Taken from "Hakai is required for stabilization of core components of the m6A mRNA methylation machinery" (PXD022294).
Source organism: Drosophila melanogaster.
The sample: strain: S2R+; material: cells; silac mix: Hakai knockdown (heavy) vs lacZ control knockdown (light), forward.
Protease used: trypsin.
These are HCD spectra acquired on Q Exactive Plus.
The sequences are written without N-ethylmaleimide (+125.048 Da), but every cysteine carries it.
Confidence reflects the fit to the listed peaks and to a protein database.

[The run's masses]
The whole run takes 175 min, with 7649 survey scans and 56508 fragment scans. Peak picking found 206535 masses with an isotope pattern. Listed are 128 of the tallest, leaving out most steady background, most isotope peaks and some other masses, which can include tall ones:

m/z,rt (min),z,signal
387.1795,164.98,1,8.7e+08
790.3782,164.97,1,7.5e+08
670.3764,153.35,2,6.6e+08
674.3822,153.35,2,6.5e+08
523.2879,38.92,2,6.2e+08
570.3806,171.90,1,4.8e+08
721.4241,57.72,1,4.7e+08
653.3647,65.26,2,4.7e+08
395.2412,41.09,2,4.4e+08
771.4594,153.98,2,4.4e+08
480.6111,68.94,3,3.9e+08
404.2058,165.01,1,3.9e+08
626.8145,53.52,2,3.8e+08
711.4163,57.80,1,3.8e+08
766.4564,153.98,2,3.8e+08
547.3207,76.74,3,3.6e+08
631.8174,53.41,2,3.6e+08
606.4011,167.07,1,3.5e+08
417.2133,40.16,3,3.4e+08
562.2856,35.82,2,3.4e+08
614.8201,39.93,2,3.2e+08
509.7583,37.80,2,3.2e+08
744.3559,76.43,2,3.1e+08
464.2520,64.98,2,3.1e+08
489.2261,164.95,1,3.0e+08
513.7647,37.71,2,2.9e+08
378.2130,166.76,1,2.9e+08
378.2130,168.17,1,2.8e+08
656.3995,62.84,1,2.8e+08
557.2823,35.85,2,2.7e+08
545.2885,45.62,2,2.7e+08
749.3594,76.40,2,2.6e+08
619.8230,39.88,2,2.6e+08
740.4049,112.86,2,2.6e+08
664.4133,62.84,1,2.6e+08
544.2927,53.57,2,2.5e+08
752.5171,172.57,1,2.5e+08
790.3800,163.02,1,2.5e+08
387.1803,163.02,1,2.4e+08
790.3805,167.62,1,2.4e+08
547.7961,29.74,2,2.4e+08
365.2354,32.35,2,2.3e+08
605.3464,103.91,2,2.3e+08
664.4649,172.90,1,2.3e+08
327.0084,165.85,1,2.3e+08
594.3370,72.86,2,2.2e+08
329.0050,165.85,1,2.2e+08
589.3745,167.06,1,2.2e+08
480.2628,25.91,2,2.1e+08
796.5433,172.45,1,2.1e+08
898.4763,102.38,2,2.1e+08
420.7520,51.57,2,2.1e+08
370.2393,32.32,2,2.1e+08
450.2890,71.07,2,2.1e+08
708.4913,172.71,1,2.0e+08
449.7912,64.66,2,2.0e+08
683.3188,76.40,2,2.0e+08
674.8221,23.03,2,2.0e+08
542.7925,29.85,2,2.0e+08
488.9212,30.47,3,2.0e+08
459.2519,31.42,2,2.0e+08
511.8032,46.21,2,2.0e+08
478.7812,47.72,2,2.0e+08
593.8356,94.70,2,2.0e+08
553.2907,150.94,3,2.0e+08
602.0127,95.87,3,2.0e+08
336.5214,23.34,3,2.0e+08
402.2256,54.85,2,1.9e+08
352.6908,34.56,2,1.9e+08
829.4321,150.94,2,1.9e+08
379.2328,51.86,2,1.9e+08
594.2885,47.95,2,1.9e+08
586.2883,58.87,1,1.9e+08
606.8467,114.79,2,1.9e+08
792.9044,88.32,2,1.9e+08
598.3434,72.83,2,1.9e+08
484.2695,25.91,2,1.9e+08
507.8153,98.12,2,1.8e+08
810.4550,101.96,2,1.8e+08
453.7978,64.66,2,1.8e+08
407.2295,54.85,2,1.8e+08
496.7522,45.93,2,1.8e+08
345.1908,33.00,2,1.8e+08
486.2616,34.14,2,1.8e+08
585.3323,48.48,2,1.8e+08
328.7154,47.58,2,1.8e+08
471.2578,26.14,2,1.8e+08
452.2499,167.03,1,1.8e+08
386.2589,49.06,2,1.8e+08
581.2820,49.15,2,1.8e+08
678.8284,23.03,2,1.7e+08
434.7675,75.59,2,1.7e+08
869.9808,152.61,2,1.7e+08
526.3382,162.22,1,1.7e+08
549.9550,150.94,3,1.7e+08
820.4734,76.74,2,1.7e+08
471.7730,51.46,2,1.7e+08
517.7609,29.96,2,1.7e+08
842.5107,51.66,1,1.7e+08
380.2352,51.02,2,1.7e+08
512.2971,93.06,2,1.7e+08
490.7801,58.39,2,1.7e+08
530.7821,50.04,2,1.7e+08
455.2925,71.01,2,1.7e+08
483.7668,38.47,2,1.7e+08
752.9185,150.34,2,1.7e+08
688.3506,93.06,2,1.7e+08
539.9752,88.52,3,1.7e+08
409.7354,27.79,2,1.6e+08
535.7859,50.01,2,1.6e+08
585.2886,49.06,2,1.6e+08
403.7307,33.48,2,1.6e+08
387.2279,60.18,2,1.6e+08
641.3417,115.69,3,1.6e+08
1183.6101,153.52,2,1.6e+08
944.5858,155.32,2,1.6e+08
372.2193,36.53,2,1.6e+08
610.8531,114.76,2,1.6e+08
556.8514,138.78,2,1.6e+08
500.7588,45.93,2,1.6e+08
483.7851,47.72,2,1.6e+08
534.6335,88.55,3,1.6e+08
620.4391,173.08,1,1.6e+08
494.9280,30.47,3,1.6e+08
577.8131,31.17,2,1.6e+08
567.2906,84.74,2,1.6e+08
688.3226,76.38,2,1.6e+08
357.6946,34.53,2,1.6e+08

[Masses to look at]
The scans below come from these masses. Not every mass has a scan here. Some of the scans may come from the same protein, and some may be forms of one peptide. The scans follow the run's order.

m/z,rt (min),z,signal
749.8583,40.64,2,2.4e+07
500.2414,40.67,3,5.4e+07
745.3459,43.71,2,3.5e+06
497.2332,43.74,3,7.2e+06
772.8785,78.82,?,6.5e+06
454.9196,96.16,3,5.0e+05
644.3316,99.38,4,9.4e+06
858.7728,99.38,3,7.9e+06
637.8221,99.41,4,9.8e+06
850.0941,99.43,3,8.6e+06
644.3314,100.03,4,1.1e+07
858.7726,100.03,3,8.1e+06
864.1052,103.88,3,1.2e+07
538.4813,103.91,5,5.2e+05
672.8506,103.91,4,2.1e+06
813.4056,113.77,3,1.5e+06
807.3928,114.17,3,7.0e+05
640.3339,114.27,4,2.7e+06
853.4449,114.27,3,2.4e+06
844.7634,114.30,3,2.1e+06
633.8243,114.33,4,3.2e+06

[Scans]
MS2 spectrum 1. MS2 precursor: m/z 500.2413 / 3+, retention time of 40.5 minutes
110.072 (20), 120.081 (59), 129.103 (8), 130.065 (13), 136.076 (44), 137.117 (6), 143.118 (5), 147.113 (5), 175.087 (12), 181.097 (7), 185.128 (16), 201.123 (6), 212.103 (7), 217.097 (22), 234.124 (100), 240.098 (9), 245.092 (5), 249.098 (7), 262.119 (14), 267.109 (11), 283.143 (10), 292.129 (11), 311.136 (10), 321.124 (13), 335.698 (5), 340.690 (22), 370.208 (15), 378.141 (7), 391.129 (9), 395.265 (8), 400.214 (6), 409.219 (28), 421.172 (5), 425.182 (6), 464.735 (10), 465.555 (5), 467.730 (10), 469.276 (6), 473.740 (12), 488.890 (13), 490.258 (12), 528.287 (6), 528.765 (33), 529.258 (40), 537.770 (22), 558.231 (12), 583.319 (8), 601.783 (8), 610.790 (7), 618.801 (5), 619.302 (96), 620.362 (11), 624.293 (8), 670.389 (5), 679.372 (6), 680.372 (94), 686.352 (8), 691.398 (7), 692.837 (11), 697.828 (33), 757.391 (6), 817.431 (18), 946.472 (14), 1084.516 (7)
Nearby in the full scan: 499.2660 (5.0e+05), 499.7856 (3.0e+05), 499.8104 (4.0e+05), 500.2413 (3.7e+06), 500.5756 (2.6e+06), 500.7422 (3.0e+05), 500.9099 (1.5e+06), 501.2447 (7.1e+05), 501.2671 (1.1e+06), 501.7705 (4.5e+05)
Leading candidate: NFYQEHPNVANR(+10.01)
Posterior probability: 99%
Source protein: ATP-dependent RNA helicase p62 (Rm62, P19109)
Assignments:
  110.072 imm H
  120.081 imm F
  136.076 imm Y
  185.128 y1
  212.103 int(PN)
  234.124 a2
  245.092 b2-NH3
  249.098 int(EH-H2O)
  262.119 b2
  267.109 int(EH)
  292.129 int(YQ)
  340.690 y6++
  370.208 y3
  409.219 y7++
  421.172 int(YQE)
  425.182 b3
  464.735 y8-H2O++
  469.276 y4
  473.740 y8++
  528.765 y9-H2O++
  529.258 y9-NH3++
  537.770 y9++
  558.231 int(YQEH)
  583.319 y5
  610.790 y10-NH3++
  619.302 y10++
  680.372 y6
  692.837 y11++
  817.431 y7
  946.472 y8

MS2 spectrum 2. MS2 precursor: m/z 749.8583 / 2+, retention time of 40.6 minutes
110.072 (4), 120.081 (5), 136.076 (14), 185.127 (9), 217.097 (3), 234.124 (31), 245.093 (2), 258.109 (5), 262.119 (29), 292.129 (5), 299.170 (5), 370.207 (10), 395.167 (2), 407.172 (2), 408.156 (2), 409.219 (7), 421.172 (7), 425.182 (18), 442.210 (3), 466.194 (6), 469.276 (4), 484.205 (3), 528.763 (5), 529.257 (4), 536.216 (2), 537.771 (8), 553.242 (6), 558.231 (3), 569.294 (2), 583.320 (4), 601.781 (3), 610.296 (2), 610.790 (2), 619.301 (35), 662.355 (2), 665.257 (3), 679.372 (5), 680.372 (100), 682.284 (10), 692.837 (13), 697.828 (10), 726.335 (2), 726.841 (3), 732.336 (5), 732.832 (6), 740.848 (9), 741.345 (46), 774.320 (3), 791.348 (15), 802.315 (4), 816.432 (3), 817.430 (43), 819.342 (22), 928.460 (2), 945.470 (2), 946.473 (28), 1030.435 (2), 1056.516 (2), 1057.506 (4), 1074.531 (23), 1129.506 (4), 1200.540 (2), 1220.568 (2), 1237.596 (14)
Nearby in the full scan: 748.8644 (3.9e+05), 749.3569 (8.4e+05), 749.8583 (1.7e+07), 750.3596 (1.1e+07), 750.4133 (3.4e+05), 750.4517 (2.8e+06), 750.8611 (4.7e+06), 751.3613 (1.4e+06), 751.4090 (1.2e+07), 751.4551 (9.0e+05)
The same neutral mass as scan 1, in a different charge state and at about the same time. Recurring here: that scan's y5, y6, y7, y7++, y8, y9++, y10++ and y11++.
Leading candidate: NFYQEHPNVANR(+10.01)
Posterior probability: 99%
Source protein: ATP-dependent RNA helicase p62 (Rm62, P19109)
Assignments:
  110.072 imm H
  120.081 imm F
  136.076 imm Y
  185.127 y1
  234.124 a2
  245.093 b2-NH3
  258.109 int(QE)
  262.119 b2
  292.129 int(YQ)
  299.170 y2
  370.207 y3
  395.167 int(QEH)
  407.172 b3-H2O
  408.156 b3-NH3
  409.219 y7++
  421.172 int(YQE)
  425.182 b3
  469.276 y4
  528.763 y9-H2O++
  529.257 y9-NH3++
  536.216 b4-NH3
  537.771 y9++
  553.242 b4
  558.231 int(YQEH)
  583.320 y5
  610.296 y10-H2O++
  610.790 y10-NH3++
  619.301 y10++
  665.257 b5-NH3
  680.372 y6
  682.284 b5
  692.837 y11++
  740.848 p-H2O++
  741.345 p-NH3++
  791.348 a6
  802.315 b6-NH3
  817.430 y7
  819.342 b6
  928.460 y8-H2O
  946.473 y8
  1030.435 b8
  1056.516 y9-H2O
  1057.506 y9-NH3
  1074.531 y9
  1129.506 b9
  1200.540 b10
  1220.568 y10-NH3
  1237.596 y10

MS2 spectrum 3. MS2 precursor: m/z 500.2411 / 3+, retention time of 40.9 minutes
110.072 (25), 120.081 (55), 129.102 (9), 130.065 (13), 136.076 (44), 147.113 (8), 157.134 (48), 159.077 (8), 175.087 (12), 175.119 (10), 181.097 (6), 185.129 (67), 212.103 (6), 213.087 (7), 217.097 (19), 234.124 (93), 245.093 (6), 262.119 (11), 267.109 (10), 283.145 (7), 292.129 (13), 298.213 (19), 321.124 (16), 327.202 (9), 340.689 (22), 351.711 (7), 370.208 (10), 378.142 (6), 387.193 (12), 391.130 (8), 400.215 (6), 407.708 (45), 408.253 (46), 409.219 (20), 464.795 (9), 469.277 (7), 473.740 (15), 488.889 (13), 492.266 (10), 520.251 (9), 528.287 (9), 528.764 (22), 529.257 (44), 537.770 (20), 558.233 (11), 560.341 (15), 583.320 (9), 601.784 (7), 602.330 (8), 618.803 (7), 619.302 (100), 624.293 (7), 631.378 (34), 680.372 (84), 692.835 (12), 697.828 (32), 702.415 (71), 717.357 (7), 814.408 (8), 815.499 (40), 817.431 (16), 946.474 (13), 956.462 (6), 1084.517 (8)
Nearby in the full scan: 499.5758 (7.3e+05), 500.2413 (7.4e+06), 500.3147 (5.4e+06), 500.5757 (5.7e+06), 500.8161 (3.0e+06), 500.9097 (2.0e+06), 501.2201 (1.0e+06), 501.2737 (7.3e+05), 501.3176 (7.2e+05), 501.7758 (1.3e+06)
Same neutral mass as scan 2, at another charge and at about the same time. Recurring here: that scan's y5, y6, y7, y7++, y8, y9++, y10++ and y11++.
Leading candidate: NFYQEHPNVANR(+10.01)
Posterior probability: 99%
Source protein: ATP-dependent RNA helicase p62 (Rm62, P19109)
Assignments:
  110.072 imm H
  120.081 imm F
  136.076 imm Y
  185.129 y1
  212.103 int(PN)
  234.124 a2
  245.093 b2-NH3
  262.119 b2
  267.109 int(EH)
  292.129 int(YQ)
  340.689 y6++
  370.208 y3
  409.219 y7++
  469.277 y4
  473.740 y8++
  528.764 y9-H2O++
  529.257 y9-NH3++
  537.770 y9++
  558.233 int(YQEH)
  583.320 y5
  619.302 y10++
  680.372 y6
  692.835 y11++
  817.431 y7
  946.474 y8

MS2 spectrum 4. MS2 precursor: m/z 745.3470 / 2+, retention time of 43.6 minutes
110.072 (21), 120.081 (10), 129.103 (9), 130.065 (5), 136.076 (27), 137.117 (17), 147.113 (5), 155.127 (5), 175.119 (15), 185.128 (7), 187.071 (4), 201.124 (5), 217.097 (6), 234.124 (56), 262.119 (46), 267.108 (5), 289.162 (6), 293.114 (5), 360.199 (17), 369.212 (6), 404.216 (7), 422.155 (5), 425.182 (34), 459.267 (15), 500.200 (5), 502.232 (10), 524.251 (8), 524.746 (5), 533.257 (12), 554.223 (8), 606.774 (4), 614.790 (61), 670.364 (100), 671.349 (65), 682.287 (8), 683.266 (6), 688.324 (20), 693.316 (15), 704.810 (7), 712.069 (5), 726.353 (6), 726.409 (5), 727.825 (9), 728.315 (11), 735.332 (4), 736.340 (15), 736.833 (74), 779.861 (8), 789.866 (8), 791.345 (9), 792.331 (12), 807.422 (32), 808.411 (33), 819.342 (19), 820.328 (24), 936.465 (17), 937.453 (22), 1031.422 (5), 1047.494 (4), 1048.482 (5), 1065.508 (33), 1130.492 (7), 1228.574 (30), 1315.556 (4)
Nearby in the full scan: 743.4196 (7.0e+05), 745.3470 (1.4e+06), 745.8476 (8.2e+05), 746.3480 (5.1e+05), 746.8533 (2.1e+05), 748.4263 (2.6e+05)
Against scan 3, this peptide measures about 9.02 Da lighter. Recurring here: that scan's b2. Shifted by that mass, divided by the ion's charge: scan 3's y9++ to 533.257, y10++ to 614.790, y11++ to 688.324.
Leading candidate: NFYQ(+0.98)EHPNVANR
Posterior probability: 95%
Source protein: ATP-dependent RNA helicase p62 (Rm62, P19109)
Assignments:
  110.072 imm H
  120.081 imm F
  136.076 imm Y
  175.119 y1
  234.124 a2
  262.119 b2
  267.108 int(EH)
  289.162 y2
  293.114 int(YQ(+0.98))
  360.199 y3
  404.216 y7++
  422.155 int(YQ(+0.98)E)
  425.182 b3
  459.267 y4
  524.251 y9-H2O++
  524.746 y9-NH3++
  533.257 y9++
  554.223 b4
  614.790 y10++
  670.364 y6
  683.266 b5
  688.324 y11++
  736.340 p-H2O++
  736.833 p-NH3++
  792.331 a6
  807.422 y7
  820.328 b6
  936.465 y8
  1031.422 b8
  1047.494 y9-H2O
  1048.482 y9-NH3
  1065.508 y9
  1130.492 b9
  1228.574 y10

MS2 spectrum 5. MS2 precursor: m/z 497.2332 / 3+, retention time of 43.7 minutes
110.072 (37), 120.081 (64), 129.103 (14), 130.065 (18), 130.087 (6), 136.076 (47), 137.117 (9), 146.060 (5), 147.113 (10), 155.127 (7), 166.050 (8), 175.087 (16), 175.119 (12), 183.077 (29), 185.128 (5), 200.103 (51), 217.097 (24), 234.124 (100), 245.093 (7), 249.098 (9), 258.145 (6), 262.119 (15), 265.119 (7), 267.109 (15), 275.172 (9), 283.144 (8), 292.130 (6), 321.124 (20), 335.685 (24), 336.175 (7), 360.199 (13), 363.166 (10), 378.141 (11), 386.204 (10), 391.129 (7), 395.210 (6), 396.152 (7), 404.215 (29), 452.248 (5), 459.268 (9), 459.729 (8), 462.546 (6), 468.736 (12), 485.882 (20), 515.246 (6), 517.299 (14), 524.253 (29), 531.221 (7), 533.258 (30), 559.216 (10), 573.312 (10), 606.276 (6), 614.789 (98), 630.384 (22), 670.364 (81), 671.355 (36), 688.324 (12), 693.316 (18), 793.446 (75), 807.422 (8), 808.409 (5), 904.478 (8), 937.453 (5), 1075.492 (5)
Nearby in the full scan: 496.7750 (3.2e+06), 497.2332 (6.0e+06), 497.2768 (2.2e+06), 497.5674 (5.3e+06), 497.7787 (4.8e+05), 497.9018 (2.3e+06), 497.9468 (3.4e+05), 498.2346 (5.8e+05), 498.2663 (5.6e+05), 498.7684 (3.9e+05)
Same neutral mass as scan 4, in a different charge state and at about the same time. The peaks in common include scan 4's y3, y4, y6, y7, y7++, y9++, y10++ and y11++.
Leading candidate: NFYQ(+0.98)EHPNVANR
Posterior probability: 98%
Source protein: ATP-dependent RNA helicase p62 (Rm62, P19109)
Assignments:
  110.072 imm H
  120.081 imm F
  136.076 imm Y
  175.119 y1
  234.124 a2
  245.093 b2-NH3
  249.098 int(EH-H2O)
  262.119 b2
  267.109 int(EH)
  335.685 y6++
  360.199 y3
  378.141 int(Q(+0.98)EH-H2O)
  396.152 int(Q(+0.98)EH)
  404.215 y7++
  459.268 y4
  459.729 y8-H2O++
  468.736 y8++
  524.253 y9-H2O++
  533.258 y9++
  559.216 int(YQ(+0.98)EH)
  573.312 y5
  606.276 y10-NH3++
  614.789 y10++
  670.364 y6
  688.324 y11++
  807.422 y7

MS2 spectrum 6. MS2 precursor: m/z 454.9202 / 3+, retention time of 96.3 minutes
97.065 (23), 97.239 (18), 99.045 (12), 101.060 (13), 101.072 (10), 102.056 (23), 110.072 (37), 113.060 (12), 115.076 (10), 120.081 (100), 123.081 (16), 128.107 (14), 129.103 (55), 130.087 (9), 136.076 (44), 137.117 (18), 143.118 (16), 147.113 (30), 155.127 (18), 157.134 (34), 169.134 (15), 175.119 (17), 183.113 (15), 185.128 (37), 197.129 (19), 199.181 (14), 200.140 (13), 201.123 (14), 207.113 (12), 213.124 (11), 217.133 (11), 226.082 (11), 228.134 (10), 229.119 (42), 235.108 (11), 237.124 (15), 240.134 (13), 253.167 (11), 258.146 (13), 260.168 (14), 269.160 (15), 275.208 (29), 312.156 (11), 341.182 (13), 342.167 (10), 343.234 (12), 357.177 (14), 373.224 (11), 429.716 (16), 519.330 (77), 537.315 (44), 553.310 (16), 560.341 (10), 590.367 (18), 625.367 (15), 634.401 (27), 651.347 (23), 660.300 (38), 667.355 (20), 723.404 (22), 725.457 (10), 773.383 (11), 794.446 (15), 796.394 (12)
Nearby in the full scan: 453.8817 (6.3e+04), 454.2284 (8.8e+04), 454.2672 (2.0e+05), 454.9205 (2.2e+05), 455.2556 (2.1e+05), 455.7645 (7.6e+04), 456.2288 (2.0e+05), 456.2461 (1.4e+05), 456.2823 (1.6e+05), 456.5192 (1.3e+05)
Leading candidate: PVDFSNLAPFKK
Posterior probability: 99%
Source protein: ATP-dependent RNA helicase p62 (Rm62, P19109)
Assignments:
  120.081 imm F
  129.103 y1-H2O
  130.087 y1-NH3
  147.113 y1
  169.134 a2
  197.129 b2
  260.168 y4++
  275.208 y2
  312.156 b3
  373.224 int(PFK)
  519.330 y4
  590.367 y5
  660.300 b6
  773.383 b7

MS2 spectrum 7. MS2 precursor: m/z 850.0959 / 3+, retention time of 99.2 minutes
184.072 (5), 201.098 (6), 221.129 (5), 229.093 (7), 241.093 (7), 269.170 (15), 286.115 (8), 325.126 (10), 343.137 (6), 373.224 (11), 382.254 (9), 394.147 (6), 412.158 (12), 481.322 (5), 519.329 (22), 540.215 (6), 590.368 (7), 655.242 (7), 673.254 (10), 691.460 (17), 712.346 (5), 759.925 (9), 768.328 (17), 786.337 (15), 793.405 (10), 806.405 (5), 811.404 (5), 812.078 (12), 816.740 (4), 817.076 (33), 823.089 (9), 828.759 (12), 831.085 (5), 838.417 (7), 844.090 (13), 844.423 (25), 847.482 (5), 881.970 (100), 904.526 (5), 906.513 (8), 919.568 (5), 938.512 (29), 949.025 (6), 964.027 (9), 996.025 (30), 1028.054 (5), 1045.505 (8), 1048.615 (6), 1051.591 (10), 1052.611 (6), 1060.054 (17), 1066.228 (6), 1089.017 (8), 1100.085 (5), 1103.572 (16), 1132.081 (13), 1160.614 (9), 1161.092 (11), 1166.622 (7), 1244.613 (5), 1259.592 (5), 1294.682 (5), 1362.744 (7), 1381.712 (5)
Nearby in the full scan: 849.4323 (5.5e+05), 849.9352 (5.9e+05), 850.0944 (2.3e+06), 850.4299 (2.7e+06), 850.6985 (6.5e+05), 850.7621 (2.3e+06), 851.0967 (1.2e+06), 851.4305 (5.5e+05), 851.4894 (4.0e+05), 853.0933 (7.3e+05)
Leading candidate: GGGGGGSQDLPM(+15.99)RPVDFSNLAPFKK
Posterior probability: 99%
Source protein: ATP-dependent RNA helicase p62 (Rm62, P19109)
Assignments:
  201.098 a4
  229.093 b4
  286.115 b5
  325.126 b6-H2O
  343.137 b6
  373.224 int(PFK)
  412.158 b7-H2O
  519.329 y4
  540.215 b8-H2O
  590.368 y5
  655.242 b9-H2O
  673.254 b9
  712.346 int(PM(+15.99)RPVD)
  759.925 y13++
  768.328 b10-H2O
  786.337 b10
  812.078 y23+++
  828.759 p-CH4SO+++
  831.085 y24+++
  844.090 p-H2O+++
  844.423 p-NH3+++
  881.970 y15++
  904.526 y8
  906.513 y16-CH4SO++
  938.512 y16++
  964.027 y17-CH4SO++
  996.025 y17++
  1028.054 y18-CH4SO++
  1051.591 y9
  1060.054 y18++
  1100.085 y20-CH4SO++
  1103.572 y19++
  1132.081 y20++
  1166.622 y10
  1362.744 y12

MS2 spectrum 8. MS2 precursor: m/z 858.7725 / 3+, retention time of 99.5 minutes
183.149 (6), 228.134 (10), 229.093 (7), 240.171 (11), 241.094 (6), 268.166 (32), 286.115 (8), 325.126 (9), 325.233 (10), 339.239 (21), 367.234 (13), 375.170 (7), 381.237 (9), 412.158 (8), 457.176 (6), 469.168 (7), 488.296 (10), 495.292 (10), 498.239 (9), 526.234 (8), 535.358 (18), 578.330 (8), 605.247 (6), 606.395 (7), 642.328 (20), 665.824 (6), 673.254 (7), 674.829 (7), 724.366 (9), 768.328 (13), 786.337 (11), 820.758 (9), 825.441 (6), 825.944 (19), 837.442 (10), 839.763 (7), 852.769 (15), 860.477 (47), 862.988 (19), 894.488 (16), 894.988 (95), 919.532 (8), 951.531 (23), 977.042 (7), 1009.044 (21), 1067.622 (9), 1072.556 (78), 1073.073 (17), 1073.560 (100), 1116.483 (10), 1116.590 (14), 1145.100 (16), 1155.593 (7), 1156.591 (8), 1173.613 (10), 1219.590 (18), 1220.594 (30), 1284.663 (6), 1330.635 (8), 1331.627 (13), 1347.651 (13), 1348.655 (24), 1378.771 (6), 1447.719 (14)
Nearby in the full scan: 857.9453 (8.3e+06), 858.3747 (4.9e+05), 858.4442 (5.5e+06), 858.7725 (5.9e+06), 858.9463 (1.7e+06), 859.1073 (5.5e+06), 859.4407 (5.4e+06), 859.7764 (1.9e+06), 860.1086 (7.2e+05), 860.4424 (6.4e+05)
Relative to scan 7, the neutral mass is about 26.03 Da heavier. Shared peaks include that scan's b4, b5, b9 and b10. Shifted by that mass, divided by the ion's charge: that scan's y15++ to 894.988, y16++ to 951.531, y17++ to 1009.044, y18++ to 1073.073, y19++ to 1116.590.
Leading candidate: GGGGGGSQDLPM(+15.99)R(+10.01)PVDFSNLAPFK(+8.01)K(+8.01)
Posterior probability: 90%
Source protein: ATP-dependent RNA helicase p62 (Rm62, P19109)
Assignments:
  229.093 b4
  286.115 b5
  325.126 b6-H2O
  381.237 int(PFK(+8.01))
  412.158 b7-H2O
  535.358 y4
  606.395 y5
  673.254 b9
  768.328 b10-H2O
  786.337 b10
  820.758 y23+++
  837.442 p-CH4SO+++
  839.763 y24+++
  852.769 p-H2O+++
  862.988 y15-CH4SO++
  894.988 y15++
  919.532 y16-CH4SO++
  951.531 y16++
  977.042 y17-CH4SO++
  1009.044 y17++
  1067.622 y9
  1073.073 y18++
  1116.590 y19++
  1145.100 y20++
  1173.613 y21++
  1378.771 y12

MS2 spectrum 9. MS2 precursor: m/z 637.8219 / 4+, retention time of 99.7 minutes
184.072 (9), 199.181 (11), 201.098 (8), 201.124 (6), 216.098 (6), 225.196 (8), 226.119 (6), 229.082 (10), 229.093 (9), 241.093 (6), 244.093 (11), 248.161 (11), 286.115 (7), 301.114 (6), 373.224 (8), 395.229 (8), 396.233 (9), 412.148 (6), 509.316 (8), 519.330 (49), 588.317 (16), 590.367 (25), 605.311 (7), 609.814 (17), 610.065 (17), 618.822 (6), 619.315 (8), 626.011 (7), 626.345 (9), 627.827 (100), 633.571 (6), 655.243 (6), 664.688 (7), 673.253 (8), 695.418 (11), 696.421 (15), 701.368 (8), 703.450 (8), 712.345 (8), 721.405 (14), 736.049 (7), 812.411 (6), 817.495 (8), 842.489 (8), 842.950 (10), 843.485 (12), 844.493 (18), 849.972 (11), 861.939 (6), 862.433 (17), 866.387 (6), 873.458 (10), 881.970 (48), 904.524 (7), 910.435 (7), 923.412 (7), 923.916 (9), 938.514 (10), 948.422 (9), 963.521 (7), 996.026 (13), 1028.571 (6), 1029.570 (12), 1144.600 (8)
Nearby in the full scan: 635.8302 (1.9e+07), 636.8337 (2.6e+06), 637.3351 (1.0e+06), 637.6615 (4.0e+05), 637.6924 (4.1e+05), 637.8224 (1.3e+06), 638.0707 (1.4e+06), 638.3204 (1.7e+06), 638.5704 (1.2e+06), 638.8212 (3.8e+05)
Same neutral mass as scan 7, in a different charge state and at about the same time. The peaks in common include that scan's b5, b9, y4, y5, y8, y15++, y16++ and y17++.
Leading candidate: GGGGGGSQDLPM(+15.99)RPVDFSNLAPFKK
Posterior probability: 90%
Source protein: ATP-dependent RNA helicase p62 (Rm62, P19109)
Assignments:
  201.098 a4
  229.093 b4
  286.115 b5
  373.224 int(PFK)
  519.330 y4
  588.317 y15+++
  590.367 y5
  626.011 y16+++
  626.345 y16+++ isotope
  633.571 p-NH3++++
  655.243 b9-H2O
  673.253 b9
  703.450 y6
  712.345 int(PM(+15.99)RPVD)
  736.049 y19+++
  817.495 y7
  849.972 y15-CH4SO++
  866.387 b18++
  873.458 y15-NH3++
  881.970 y15++
  904.524 y8
  923.412 b19++
  923.916 b19++ isotope
  938.514 y16++
  996.026 y17++

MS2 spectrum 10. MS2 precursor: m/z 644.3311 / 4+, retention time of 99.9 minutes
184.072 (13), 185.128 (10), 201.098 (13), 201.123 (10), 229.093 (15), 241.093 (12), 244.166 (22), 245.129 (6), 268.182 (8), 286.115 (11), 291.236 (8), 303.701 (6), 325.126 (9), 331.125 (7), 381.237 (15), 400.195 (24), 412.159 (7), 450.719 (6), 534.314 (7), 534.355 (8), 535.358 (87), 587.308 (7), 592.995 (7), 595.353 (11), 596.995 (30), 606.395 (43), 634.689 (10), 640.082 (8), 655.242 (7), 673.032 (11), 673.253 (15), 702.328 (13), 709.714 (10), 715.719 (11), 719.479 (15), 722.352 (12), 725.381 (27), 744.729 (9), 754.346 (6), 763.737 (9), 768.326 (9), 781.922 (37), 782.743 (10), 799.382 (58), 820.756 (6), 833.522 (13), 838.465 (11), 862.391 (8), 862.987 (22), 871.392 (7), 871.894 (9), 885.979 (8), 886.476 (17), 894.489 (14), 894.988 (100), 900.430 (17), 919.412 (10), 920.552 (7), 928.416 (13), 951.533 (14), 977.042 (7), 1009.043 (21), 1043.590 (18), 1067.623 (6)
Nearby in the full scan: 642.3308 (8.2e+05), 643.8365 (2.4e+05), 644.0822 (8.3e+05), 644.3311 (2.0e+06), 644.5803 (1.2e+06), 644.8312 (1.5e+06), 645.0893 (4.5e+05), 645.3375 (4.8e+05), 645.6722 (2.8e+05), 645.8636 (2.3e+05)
Same neutral mass as scan 8, at another charge and at about the same time. Recurring here: that scan's b9, y4, y5, y9, y15++, y16++, y17++ and y23+++.
Leading candidate: GGGGGGSQDLPM(+15.99)R(+10.01)PVDFSNLAPFK(+8.01)K(+8.01)
Posterior probability: 95%
Source protein: ATP-dependent RNA helicase p62 (Rm62, P19109)
Assignments:
  185.128 int(LA)
  201.098 a4
  229.093 b4
  245.129 int(PF)
  268.182 y4++
  286.115 b5
  291.236 y2
  303.701 y5++
  325.126 b6-H2O
  331.125 int(SQD)
  381.237 int(PFK(+8.01))
  412.159 b7-H2O
  534.314 y9++
  535.358 y4
  596.995 y15+++
  606.395 y5
  634.689 y16+++
  655.242 b9-H2O
  673.032 y17+++
  673.253 b9
  715.719 y18+++
  719.479 y6
  722.352 int(PM(+15.99)R(+10.01)PVD)
  744.729 y19+++
  754.346 b16++
  763.737 y20+++
  768.326 b10-H2O
  782.743 y21+++
  820.756 y23+++
  833.522 y7
  862.391 b18-H2O++
  862.987 y15-CH4SO++
  871.392 b18++
  871.894 b18++ isotope
  885.979 y15-H2O++
  886.476 y15-NH3++
  894.988 y15++
  919.412 b19-H2O++
  920.552 y8
  928.416 b19++
  951.533 y16++
  977.042 y17-CH4SO++
  1009.043 y17++
  1067.623 y9

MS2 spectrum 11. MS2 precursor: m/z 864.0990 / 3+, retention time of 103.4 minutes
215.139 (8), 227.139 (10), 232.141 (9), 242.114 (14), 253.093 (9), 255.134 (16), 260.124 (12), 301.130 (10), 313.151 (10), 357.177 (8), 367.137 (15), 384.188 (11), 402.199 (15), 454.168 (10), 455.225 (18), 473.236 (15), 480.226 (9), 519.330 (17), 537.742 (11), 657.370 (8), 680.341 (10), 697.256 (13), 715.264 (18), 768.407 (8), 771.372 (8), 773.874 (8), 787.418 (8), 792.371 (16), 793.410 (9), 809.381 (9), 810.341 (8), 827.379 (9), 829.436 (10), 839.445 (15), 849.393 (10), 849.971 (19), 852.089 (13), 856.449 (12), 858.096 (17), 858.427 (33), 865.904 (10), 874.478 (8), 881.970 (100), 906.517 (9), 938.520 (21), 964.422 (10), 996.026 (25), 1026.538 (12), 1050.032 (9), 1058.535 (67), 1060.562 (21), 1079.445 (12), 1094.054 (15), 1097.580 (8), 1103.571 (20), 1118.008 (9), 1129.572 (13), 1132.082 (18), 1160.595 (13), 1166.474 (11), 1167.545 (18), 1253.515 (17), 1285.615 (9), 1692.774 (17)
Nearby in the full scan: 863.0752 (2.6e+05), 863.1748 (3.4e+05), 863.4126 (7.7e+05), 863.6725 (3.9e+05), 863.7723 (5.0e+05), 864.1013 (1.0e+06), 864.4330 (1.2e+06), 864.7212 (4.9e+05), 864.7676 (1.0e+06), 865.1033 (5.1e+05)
Leading candidate: none found

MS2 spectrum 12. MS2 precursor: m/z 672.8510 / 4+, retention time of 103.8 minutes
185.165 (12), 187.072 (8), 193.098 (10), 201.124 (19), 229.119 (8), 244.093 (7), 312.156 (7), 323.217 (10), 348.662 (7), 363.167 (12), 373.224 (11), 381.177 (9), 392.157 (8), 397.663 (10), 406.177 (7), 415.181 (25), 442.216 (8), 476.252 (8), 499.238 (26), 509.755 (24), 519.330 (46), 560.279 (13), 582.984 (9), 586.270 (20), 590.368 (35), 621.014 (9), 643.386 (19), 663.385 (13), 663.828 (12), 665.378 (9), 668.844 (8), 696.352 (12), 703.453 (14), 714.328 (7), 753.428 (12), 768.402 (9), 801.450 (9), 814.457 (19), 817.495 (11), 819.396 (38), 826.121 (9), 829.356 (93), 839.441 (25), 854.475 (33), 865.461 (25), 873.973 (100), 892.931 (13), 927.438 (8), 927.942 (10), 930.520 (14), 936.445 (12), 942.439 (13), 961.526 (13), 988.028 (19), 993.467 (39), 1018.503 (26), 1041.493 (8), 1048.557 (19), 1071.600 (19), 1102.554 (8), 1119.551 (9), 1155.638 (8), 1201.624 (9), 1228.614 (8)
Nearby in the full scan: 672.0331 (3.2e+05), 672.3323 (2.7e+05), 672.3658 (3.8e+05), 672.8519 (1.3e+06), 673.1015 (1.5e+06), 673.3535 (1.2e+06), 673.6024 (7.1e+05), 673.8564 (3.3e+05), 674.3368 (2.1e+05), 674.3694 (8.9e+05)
Relative to scan 9, this peptide measures about 140.12 Da heavier. Recurring here: scan 9's y4, y5, y6 and y7. Moved by the same mass, divided by the ion's charge: that scan's b18++ to 936.445 (b19++ here), b19++ to 993.467 (b20++ here).
Leading candidate: RGGGGGGSQDLPMRPVDFSNLAPFKK
Posterior probability: 99%
Source protein: ATP-dependent RNA helicase p62 (Rm62, P19109)
Assignments:
  201.124 int(DL-CO)
  229.119 int(DL)
  244.093 int(QD)
  312.156 int(PVD)
  348.662 b9-H2O++
  373.224 int(PFK)
  406.177 b10-H2O++
  415.181 b10++
  442.216 b6
  499.238 b7
  519.330 y4
  582.984 y15+++
  586.270 b8
  590.368 y5
  696.352 int(PMRPVD)
  703.453 y6
  714.328 b9
  817.495 y7
  819.396 b17++
  829.356 b10
  865.461 y15-NH3++
  873.973 y15++
  892.931 b18++
  927.438 b19-H2O++
  927.942 b19-H2O++ isotope
  930.520 y16++
  936.445 b19++
  942.439 b11
  988.028 y17++
  993.467 b20++
  1041.493 b21-NH3++

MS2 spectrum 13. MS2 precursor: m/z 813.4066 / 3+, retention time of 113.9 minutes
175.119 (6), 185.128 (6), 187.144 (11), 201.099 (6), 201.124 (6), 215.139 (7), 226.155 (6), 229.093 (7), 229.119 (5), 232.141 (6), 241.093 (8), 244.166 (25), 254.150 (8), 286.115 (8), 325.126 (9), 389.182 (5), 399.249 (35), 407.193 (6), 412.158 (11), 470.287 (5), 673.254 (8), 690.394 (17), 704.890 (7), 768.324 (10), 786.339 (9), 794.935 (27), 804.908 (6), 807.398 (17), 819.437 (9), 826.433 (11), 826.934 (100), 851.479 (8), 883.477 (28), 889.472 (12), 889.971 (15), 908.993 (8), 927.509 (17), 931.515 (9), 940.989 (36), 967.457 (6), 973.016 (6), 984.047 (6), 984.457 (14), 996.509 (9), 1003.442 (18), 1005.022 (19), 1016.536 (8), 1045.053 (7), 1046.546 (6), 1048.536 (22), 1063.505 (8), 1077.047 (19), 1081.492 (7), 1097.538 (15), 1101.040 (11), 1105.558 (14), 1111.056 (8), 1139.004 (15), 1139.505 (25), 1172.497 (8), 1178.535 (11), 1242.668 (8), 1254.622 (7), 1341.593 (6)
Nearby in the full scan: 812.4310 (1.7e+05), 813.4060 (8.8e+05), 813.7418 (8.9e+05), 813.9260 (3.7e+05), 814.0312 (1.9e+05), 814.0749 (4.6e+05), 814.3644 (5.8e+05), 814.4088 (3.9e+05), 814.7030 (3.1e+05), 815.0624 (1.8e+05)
Against scan 10, this peptide measures about 136.10 Da lighter. Recurring here: scan 10's b4, b5 and b9. Moved by the same mass, divided by the ion's charge: scan 10's y5 to 470.287 (y4 here), y9 to 931.515 (y8 here), y15++ to 826.934 (y14++ here), y16++ to 883.477 (y15++ here), y17++ to 940.989 (y16++ here).
Leading candidate: GGGGGGSQDLPM(+15.99)R(+10.01)PVDFSNLAPFK(+8.01)
Posterior probability: 99%
Source protein: ATP-dependent RNA helicase p62 (Rm62, P19109)
Assignments:
  185.128 int(LA)
  201.099 a4
  201.124 int(DL-CO)
  229.093 b4
  229.119 int(DL)
  286.115 b5
  325.126 b6-H2O
  399.249 y3
  412.158 b7-H2O
  470.287 y4
  673.254 b9
  704.890 y12++
  768.324 b10-H2O
  786.339 b10
  794.935 y14-CH4SO++
  807.398 p-H2O+++
  826.934 y14++
  851.479 y15-CH4SO++
  883.477 y15++
  908.993 y16-CH4SO++
  931.515 y8
  940.989 y16++
  973.016 y17-CH4SO++
  996.509 y17-NH3++
  1005.022 y17++
  1016.536 y18-CH4SO++
  1045.053 y19-CH4SO++
  1046.546 y9
  1048.536 y18++
  1077.047 y19++
  1105.558 y20++
  1178.535 b13-H2O
  1242.668 y11

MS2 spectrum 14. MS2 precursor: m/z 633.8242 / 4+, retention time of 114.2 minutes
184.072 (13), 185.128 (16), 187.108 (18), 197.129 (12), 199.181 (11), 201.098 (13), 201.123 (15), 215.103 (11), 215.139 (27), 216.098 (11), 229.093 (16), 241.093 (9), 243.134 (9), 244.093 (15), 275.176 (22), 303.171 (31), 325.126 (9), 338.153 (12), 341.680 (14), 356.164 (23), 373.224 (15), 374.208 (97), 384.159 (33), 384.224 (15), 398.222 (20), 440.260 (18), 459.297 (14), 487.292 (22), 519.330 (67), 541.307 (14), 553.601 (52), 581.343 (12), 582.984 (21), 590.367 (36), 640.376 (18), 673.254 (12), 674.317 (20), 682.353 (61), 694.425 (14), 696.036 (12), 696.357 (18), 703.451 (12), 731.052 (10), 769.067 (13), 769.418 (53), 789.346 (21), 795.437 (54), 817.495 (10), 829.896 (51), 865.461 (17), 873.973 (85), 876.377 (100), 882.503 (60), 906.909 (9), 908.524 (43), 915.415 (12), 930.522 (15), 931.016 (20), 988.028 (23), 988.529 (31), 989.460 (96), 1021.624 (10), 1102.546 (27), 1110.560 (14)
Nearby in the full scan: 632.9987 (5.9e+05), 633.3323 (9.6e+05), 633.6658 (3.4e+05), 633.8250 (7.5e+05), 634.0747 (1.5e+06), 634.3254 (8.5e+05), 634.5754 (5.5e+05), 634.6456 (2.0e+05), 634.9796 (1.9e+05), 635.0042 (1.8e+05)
Relative to scan 9, the neutral mass is about 15.99 Da lighter. Recurring here: scan 9's b4, b9, y4, y5, y6 and y7. Shifted by that mass, divided by the ion's charge: scan 9's b19++ to 915.415, y15++ to 873.973, y15+++ to 582.984, y16++ to 930.522, y17++ to 988.028.
Leading candidate: GGGGGGSQDLPMRPVDFSNLAPFKK
Posterior probability: 90%
Source protein: ATP-dependent RNA helicase p62 (Rm62, P19109)
Assignments:
  201.098 a4
  229.093 b4
  325.126 b6-H2O
  373.224 int(PFK)
  519.330 y4
  582.984 y15+++
  590.367 y5
  673.254 b9
  703.451 y6
  817.495 y7
  865.461 y15-NH3++
  873.973 y15++
  906.909 b19-NH3++
  915.415 b19++
  930.522 y16++
  931.016 y16++ isotope
  988.028 y17++
  988.529 y17++ isotope
Looks chimeric with: DVKPQNLLISDCGELK [z=3] - b2 215.103, y5 674.317, b6 682.353, y6 789.346, b7 795.437, y7 876.377, b8 908.524, y8 989.460, y9 1102.546

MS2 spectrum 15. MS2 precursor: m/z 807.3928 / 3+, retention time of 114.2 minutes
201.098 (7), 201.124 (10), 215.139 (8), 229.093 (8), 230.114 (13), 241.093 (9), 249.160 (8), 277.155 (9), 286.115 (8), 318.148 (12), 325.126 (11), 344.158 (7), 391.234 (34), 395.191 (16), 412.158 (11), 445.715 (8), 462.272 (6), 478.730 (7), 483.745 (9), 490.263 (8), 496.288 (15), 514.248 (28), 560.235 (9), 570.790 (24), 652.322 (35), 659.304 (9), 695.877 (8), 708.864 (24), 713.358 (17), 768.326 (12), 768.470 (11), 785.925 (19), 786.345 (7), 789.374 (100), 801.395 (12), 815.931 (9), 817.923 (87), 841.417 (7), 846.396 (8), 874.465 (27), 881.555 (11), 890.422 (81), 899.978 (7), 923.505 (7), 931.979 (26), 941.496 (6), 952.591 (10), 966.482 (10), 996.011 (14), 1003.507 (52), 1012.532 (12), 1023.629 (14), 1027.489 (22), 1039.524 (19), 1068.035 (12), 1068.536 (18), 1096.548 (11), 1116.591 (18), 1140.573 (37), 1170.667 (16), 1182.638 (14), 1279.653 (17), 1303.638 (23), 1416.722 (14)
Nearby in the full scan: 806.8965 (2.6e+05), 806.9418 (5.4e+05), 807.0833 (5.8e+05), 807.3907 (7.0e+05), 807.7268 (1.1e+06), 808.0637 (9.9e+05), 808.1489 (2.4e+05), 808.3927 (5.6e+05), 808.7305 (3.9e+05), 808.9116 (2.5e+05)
Relative to scan 9, the neutral mass is about 128.10 Da lighter. The peaks in common include scan 9's b4 and b5. Moved by the same mass, divided by the ion's charge: scan 9's y4 to 391.234 (y3 here), y5 to 462.272 (y4 here), y15++ to 817.923 (y14++ here), y16++ to 874.465 (y15++ here), y17++ to 931.979 (y16++ here).
Leading candidate: GGGGGGSQDLPM(+15.99)RPVDFSNLAPFK
Posterior probability: 90%
Source protein: ATP-dependent RNA helicase p62 (Rm62, P19109)
Assignments:
  201.098 a4
  229.093 b4
  277.155 y2-NH3
  286.115 b5
  325.126 b6-H2O
  391.234 y3
  412.158 b7-H2O
  462.272 y4
  695.877 y12++
  768.326 b10-H2O
  785.925 y14-CH4SO++
  786.345 b10
  801.395 p-H2O+++
  817.923 y14++
  874.465 y15++
  899.978 y16-CH4SO++
  923.505 y8
  931.979 y16++
  996.011 y17++
  1039.524 y18++
  1068.035 y19++
  1068.536 y19++ isotope
  1096.548 y20++
Looks chimeric with: REPLPTM(+15.99)DAIYLITPSDESVR [z=3] - y4 490.263, b4 496.288, y7 789.374, y8 890.422, y9 1003.507, b9 1027.489, y10 1116.591, b10 1140.573, y11 1279.653, b11 1303.638, b12 1416.722

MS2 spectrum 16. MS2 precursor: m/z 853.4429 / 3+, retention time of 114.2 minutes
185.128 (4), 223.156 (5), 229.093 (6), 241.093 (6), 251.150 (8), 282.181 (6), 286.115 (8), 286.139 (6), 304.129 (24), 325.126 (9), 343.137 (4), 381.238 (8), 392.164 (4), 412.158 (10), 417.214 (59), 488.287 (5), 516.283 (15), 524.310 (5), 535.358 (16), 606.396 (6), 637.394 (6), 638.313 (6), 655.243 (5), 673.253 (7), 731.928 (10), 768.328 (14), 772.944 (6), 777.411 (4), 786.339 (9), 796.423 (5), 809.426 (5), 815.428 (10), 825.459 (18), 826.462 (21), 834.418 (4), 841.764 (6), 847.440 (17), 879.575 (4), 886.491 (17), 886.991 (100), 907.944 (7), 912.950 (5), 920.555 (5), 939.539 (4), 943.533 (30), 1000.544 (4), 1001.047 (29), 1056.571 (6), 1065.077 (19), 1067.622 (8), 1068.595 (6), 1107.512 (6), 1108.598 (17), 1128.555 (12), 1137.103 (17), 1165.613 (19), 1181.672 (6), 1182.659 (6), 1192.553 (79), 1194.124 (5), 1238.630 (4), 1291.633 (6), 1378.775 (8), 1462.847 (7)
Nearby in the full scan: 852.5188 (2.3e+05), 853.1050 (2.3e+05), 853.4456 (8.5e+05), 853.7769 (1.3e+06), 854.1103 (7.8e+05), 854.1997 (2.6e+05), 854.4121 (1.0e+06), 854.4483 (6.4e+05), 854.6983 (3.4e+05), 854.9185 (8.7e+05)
Against scan 10, this peptide measures about 15.99 Da lighter. Shared peaks include scan 10's b4, b5, b9, y4, y5, y8 and y9. Moved by the same mass, divided by the ion's charge: that scan's y15++ to 886.991, y16++ to 943.533, y17++ to 1001.047, y23+++ to 815.428.
Leading candidate: GGGGGGSQDLPMR(+10.01)PVDFSNLAPFK(+8.01)K(+8.01)
Posterior probability: 99%
Source protein: ATP-dependent RNA helicase p62 (Rm62, P19109)
Assignments:
  185.128 int(LA)
  229.093 b4
  282.181 int(LAP)
  286.115 b5
  325.126 b6-H2O
  343.137 b6
  381.238 int(PFK(+8.01))
  412.158 b7-H2O
  535.358 y4
  606.396 y5
  655.243 b9-H2O
  673.253 b9
  768.328 b10-H2O
  772.944 y13++
  786.339 b10
  796.423 y22+++
  815.428 y23+++
  847.440 p-H2O+++
  886.991 y15++
  920.555 y8
  943.533 y16++
  1001.047 y17++
  1056.571 y18-NH3++
  1065.077 y18++
  1067.622 y9
  1108.598 y19++
  1137.103 y20++
  1165.613 y21++
  1182.659 y10
  1194.124 y22++
  1378.775 y12

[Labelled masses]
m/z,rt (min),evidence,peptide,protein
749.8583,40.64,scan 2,NFYQEHPNVANR(+10.01),Rm62
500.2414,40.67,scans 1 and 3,NFYQEHPNVANR(+10.01),Rm62
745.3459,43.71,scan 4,NFYQ(+0.98)EHPNVANR,Rm62
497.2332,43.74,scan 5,NFYQ(+0.98)EHPNVANR,Rm62
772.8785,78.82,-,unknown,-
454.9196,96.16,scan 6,PVDFSNLAPFKK,Rm62
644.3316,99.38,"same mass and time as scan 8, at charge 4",GGGGGGSQDLPM(+15.99)R(+10.01)PVDFSNLAPFK(+8.01)K(+8.01),Rm62
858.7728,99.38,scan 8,GGGGGGSQDLPM(+15.99)R(+10.01)PVDFSNLAPFK(+8.01)K(+8.01),Rm62
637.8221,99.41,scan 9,GGGGGGSQDLPM(+15.99)RPVDFSNLAPFKK,Rm62
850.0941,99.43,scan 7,GGGGGGSQDLPM(+15.99)RPVDFSNLAPFKK,Rm62
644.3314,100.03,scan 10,GGGGGGSQDLPM(+15.99)R(+10.01)PVDFSNLAPFK(+8.01)K(+8.01),Rm62
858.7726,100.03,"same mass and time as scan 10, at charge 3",GGGGGGSQDLPM(+15.99)R(+10.01)PVDFSNLAPFK(+8.01)K(+8.01),Rm62
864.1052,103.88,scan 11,unknown,-
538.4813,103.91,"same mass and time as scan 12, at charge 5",RGGGGGGSQDLPMRPVDFSNLAPFKK,Rm62
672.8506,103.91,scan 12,RGGGGGGSQDLPMRPVDFSNLAPFKK,Rm62
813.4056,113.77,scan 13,GGGGGGSQDLPM(+15.99)R(+10.01)PVDFSNLAPFK(+8.01),Rm62
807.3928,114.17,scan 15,GGGGGGSQDLPM(+15.99)RPVDFSNLAPFK,Rm62
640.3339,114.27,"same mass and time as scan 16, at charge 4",GGGGGGSQDLPMR(+10.01)PVDFSNLAPFK(+8.01)K(+8.01),Rm62
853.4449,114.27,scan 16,GGGGGGSQDLPMR(+10.01)PVDFSNLAPFK(+8.01)K(+8.01),Rm62
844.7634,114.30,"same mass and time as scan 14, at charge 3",GGGGGGSQDLPMRPVDFSNLAPFKK,Rm62
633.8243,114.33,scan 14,GGGGGGSQDLPMRPVDFSNLAPFKK,Rm62

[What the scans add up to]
- Scans 1, 2, 3, 4, 5, 6, 7, 8, 9, 10, 12, 13, 14, 15 and 16: 5 peptides of ATP-dependent RNA helicase p62 (Rm62, P19109). These scans cover residues 219-256 of its 719 residues.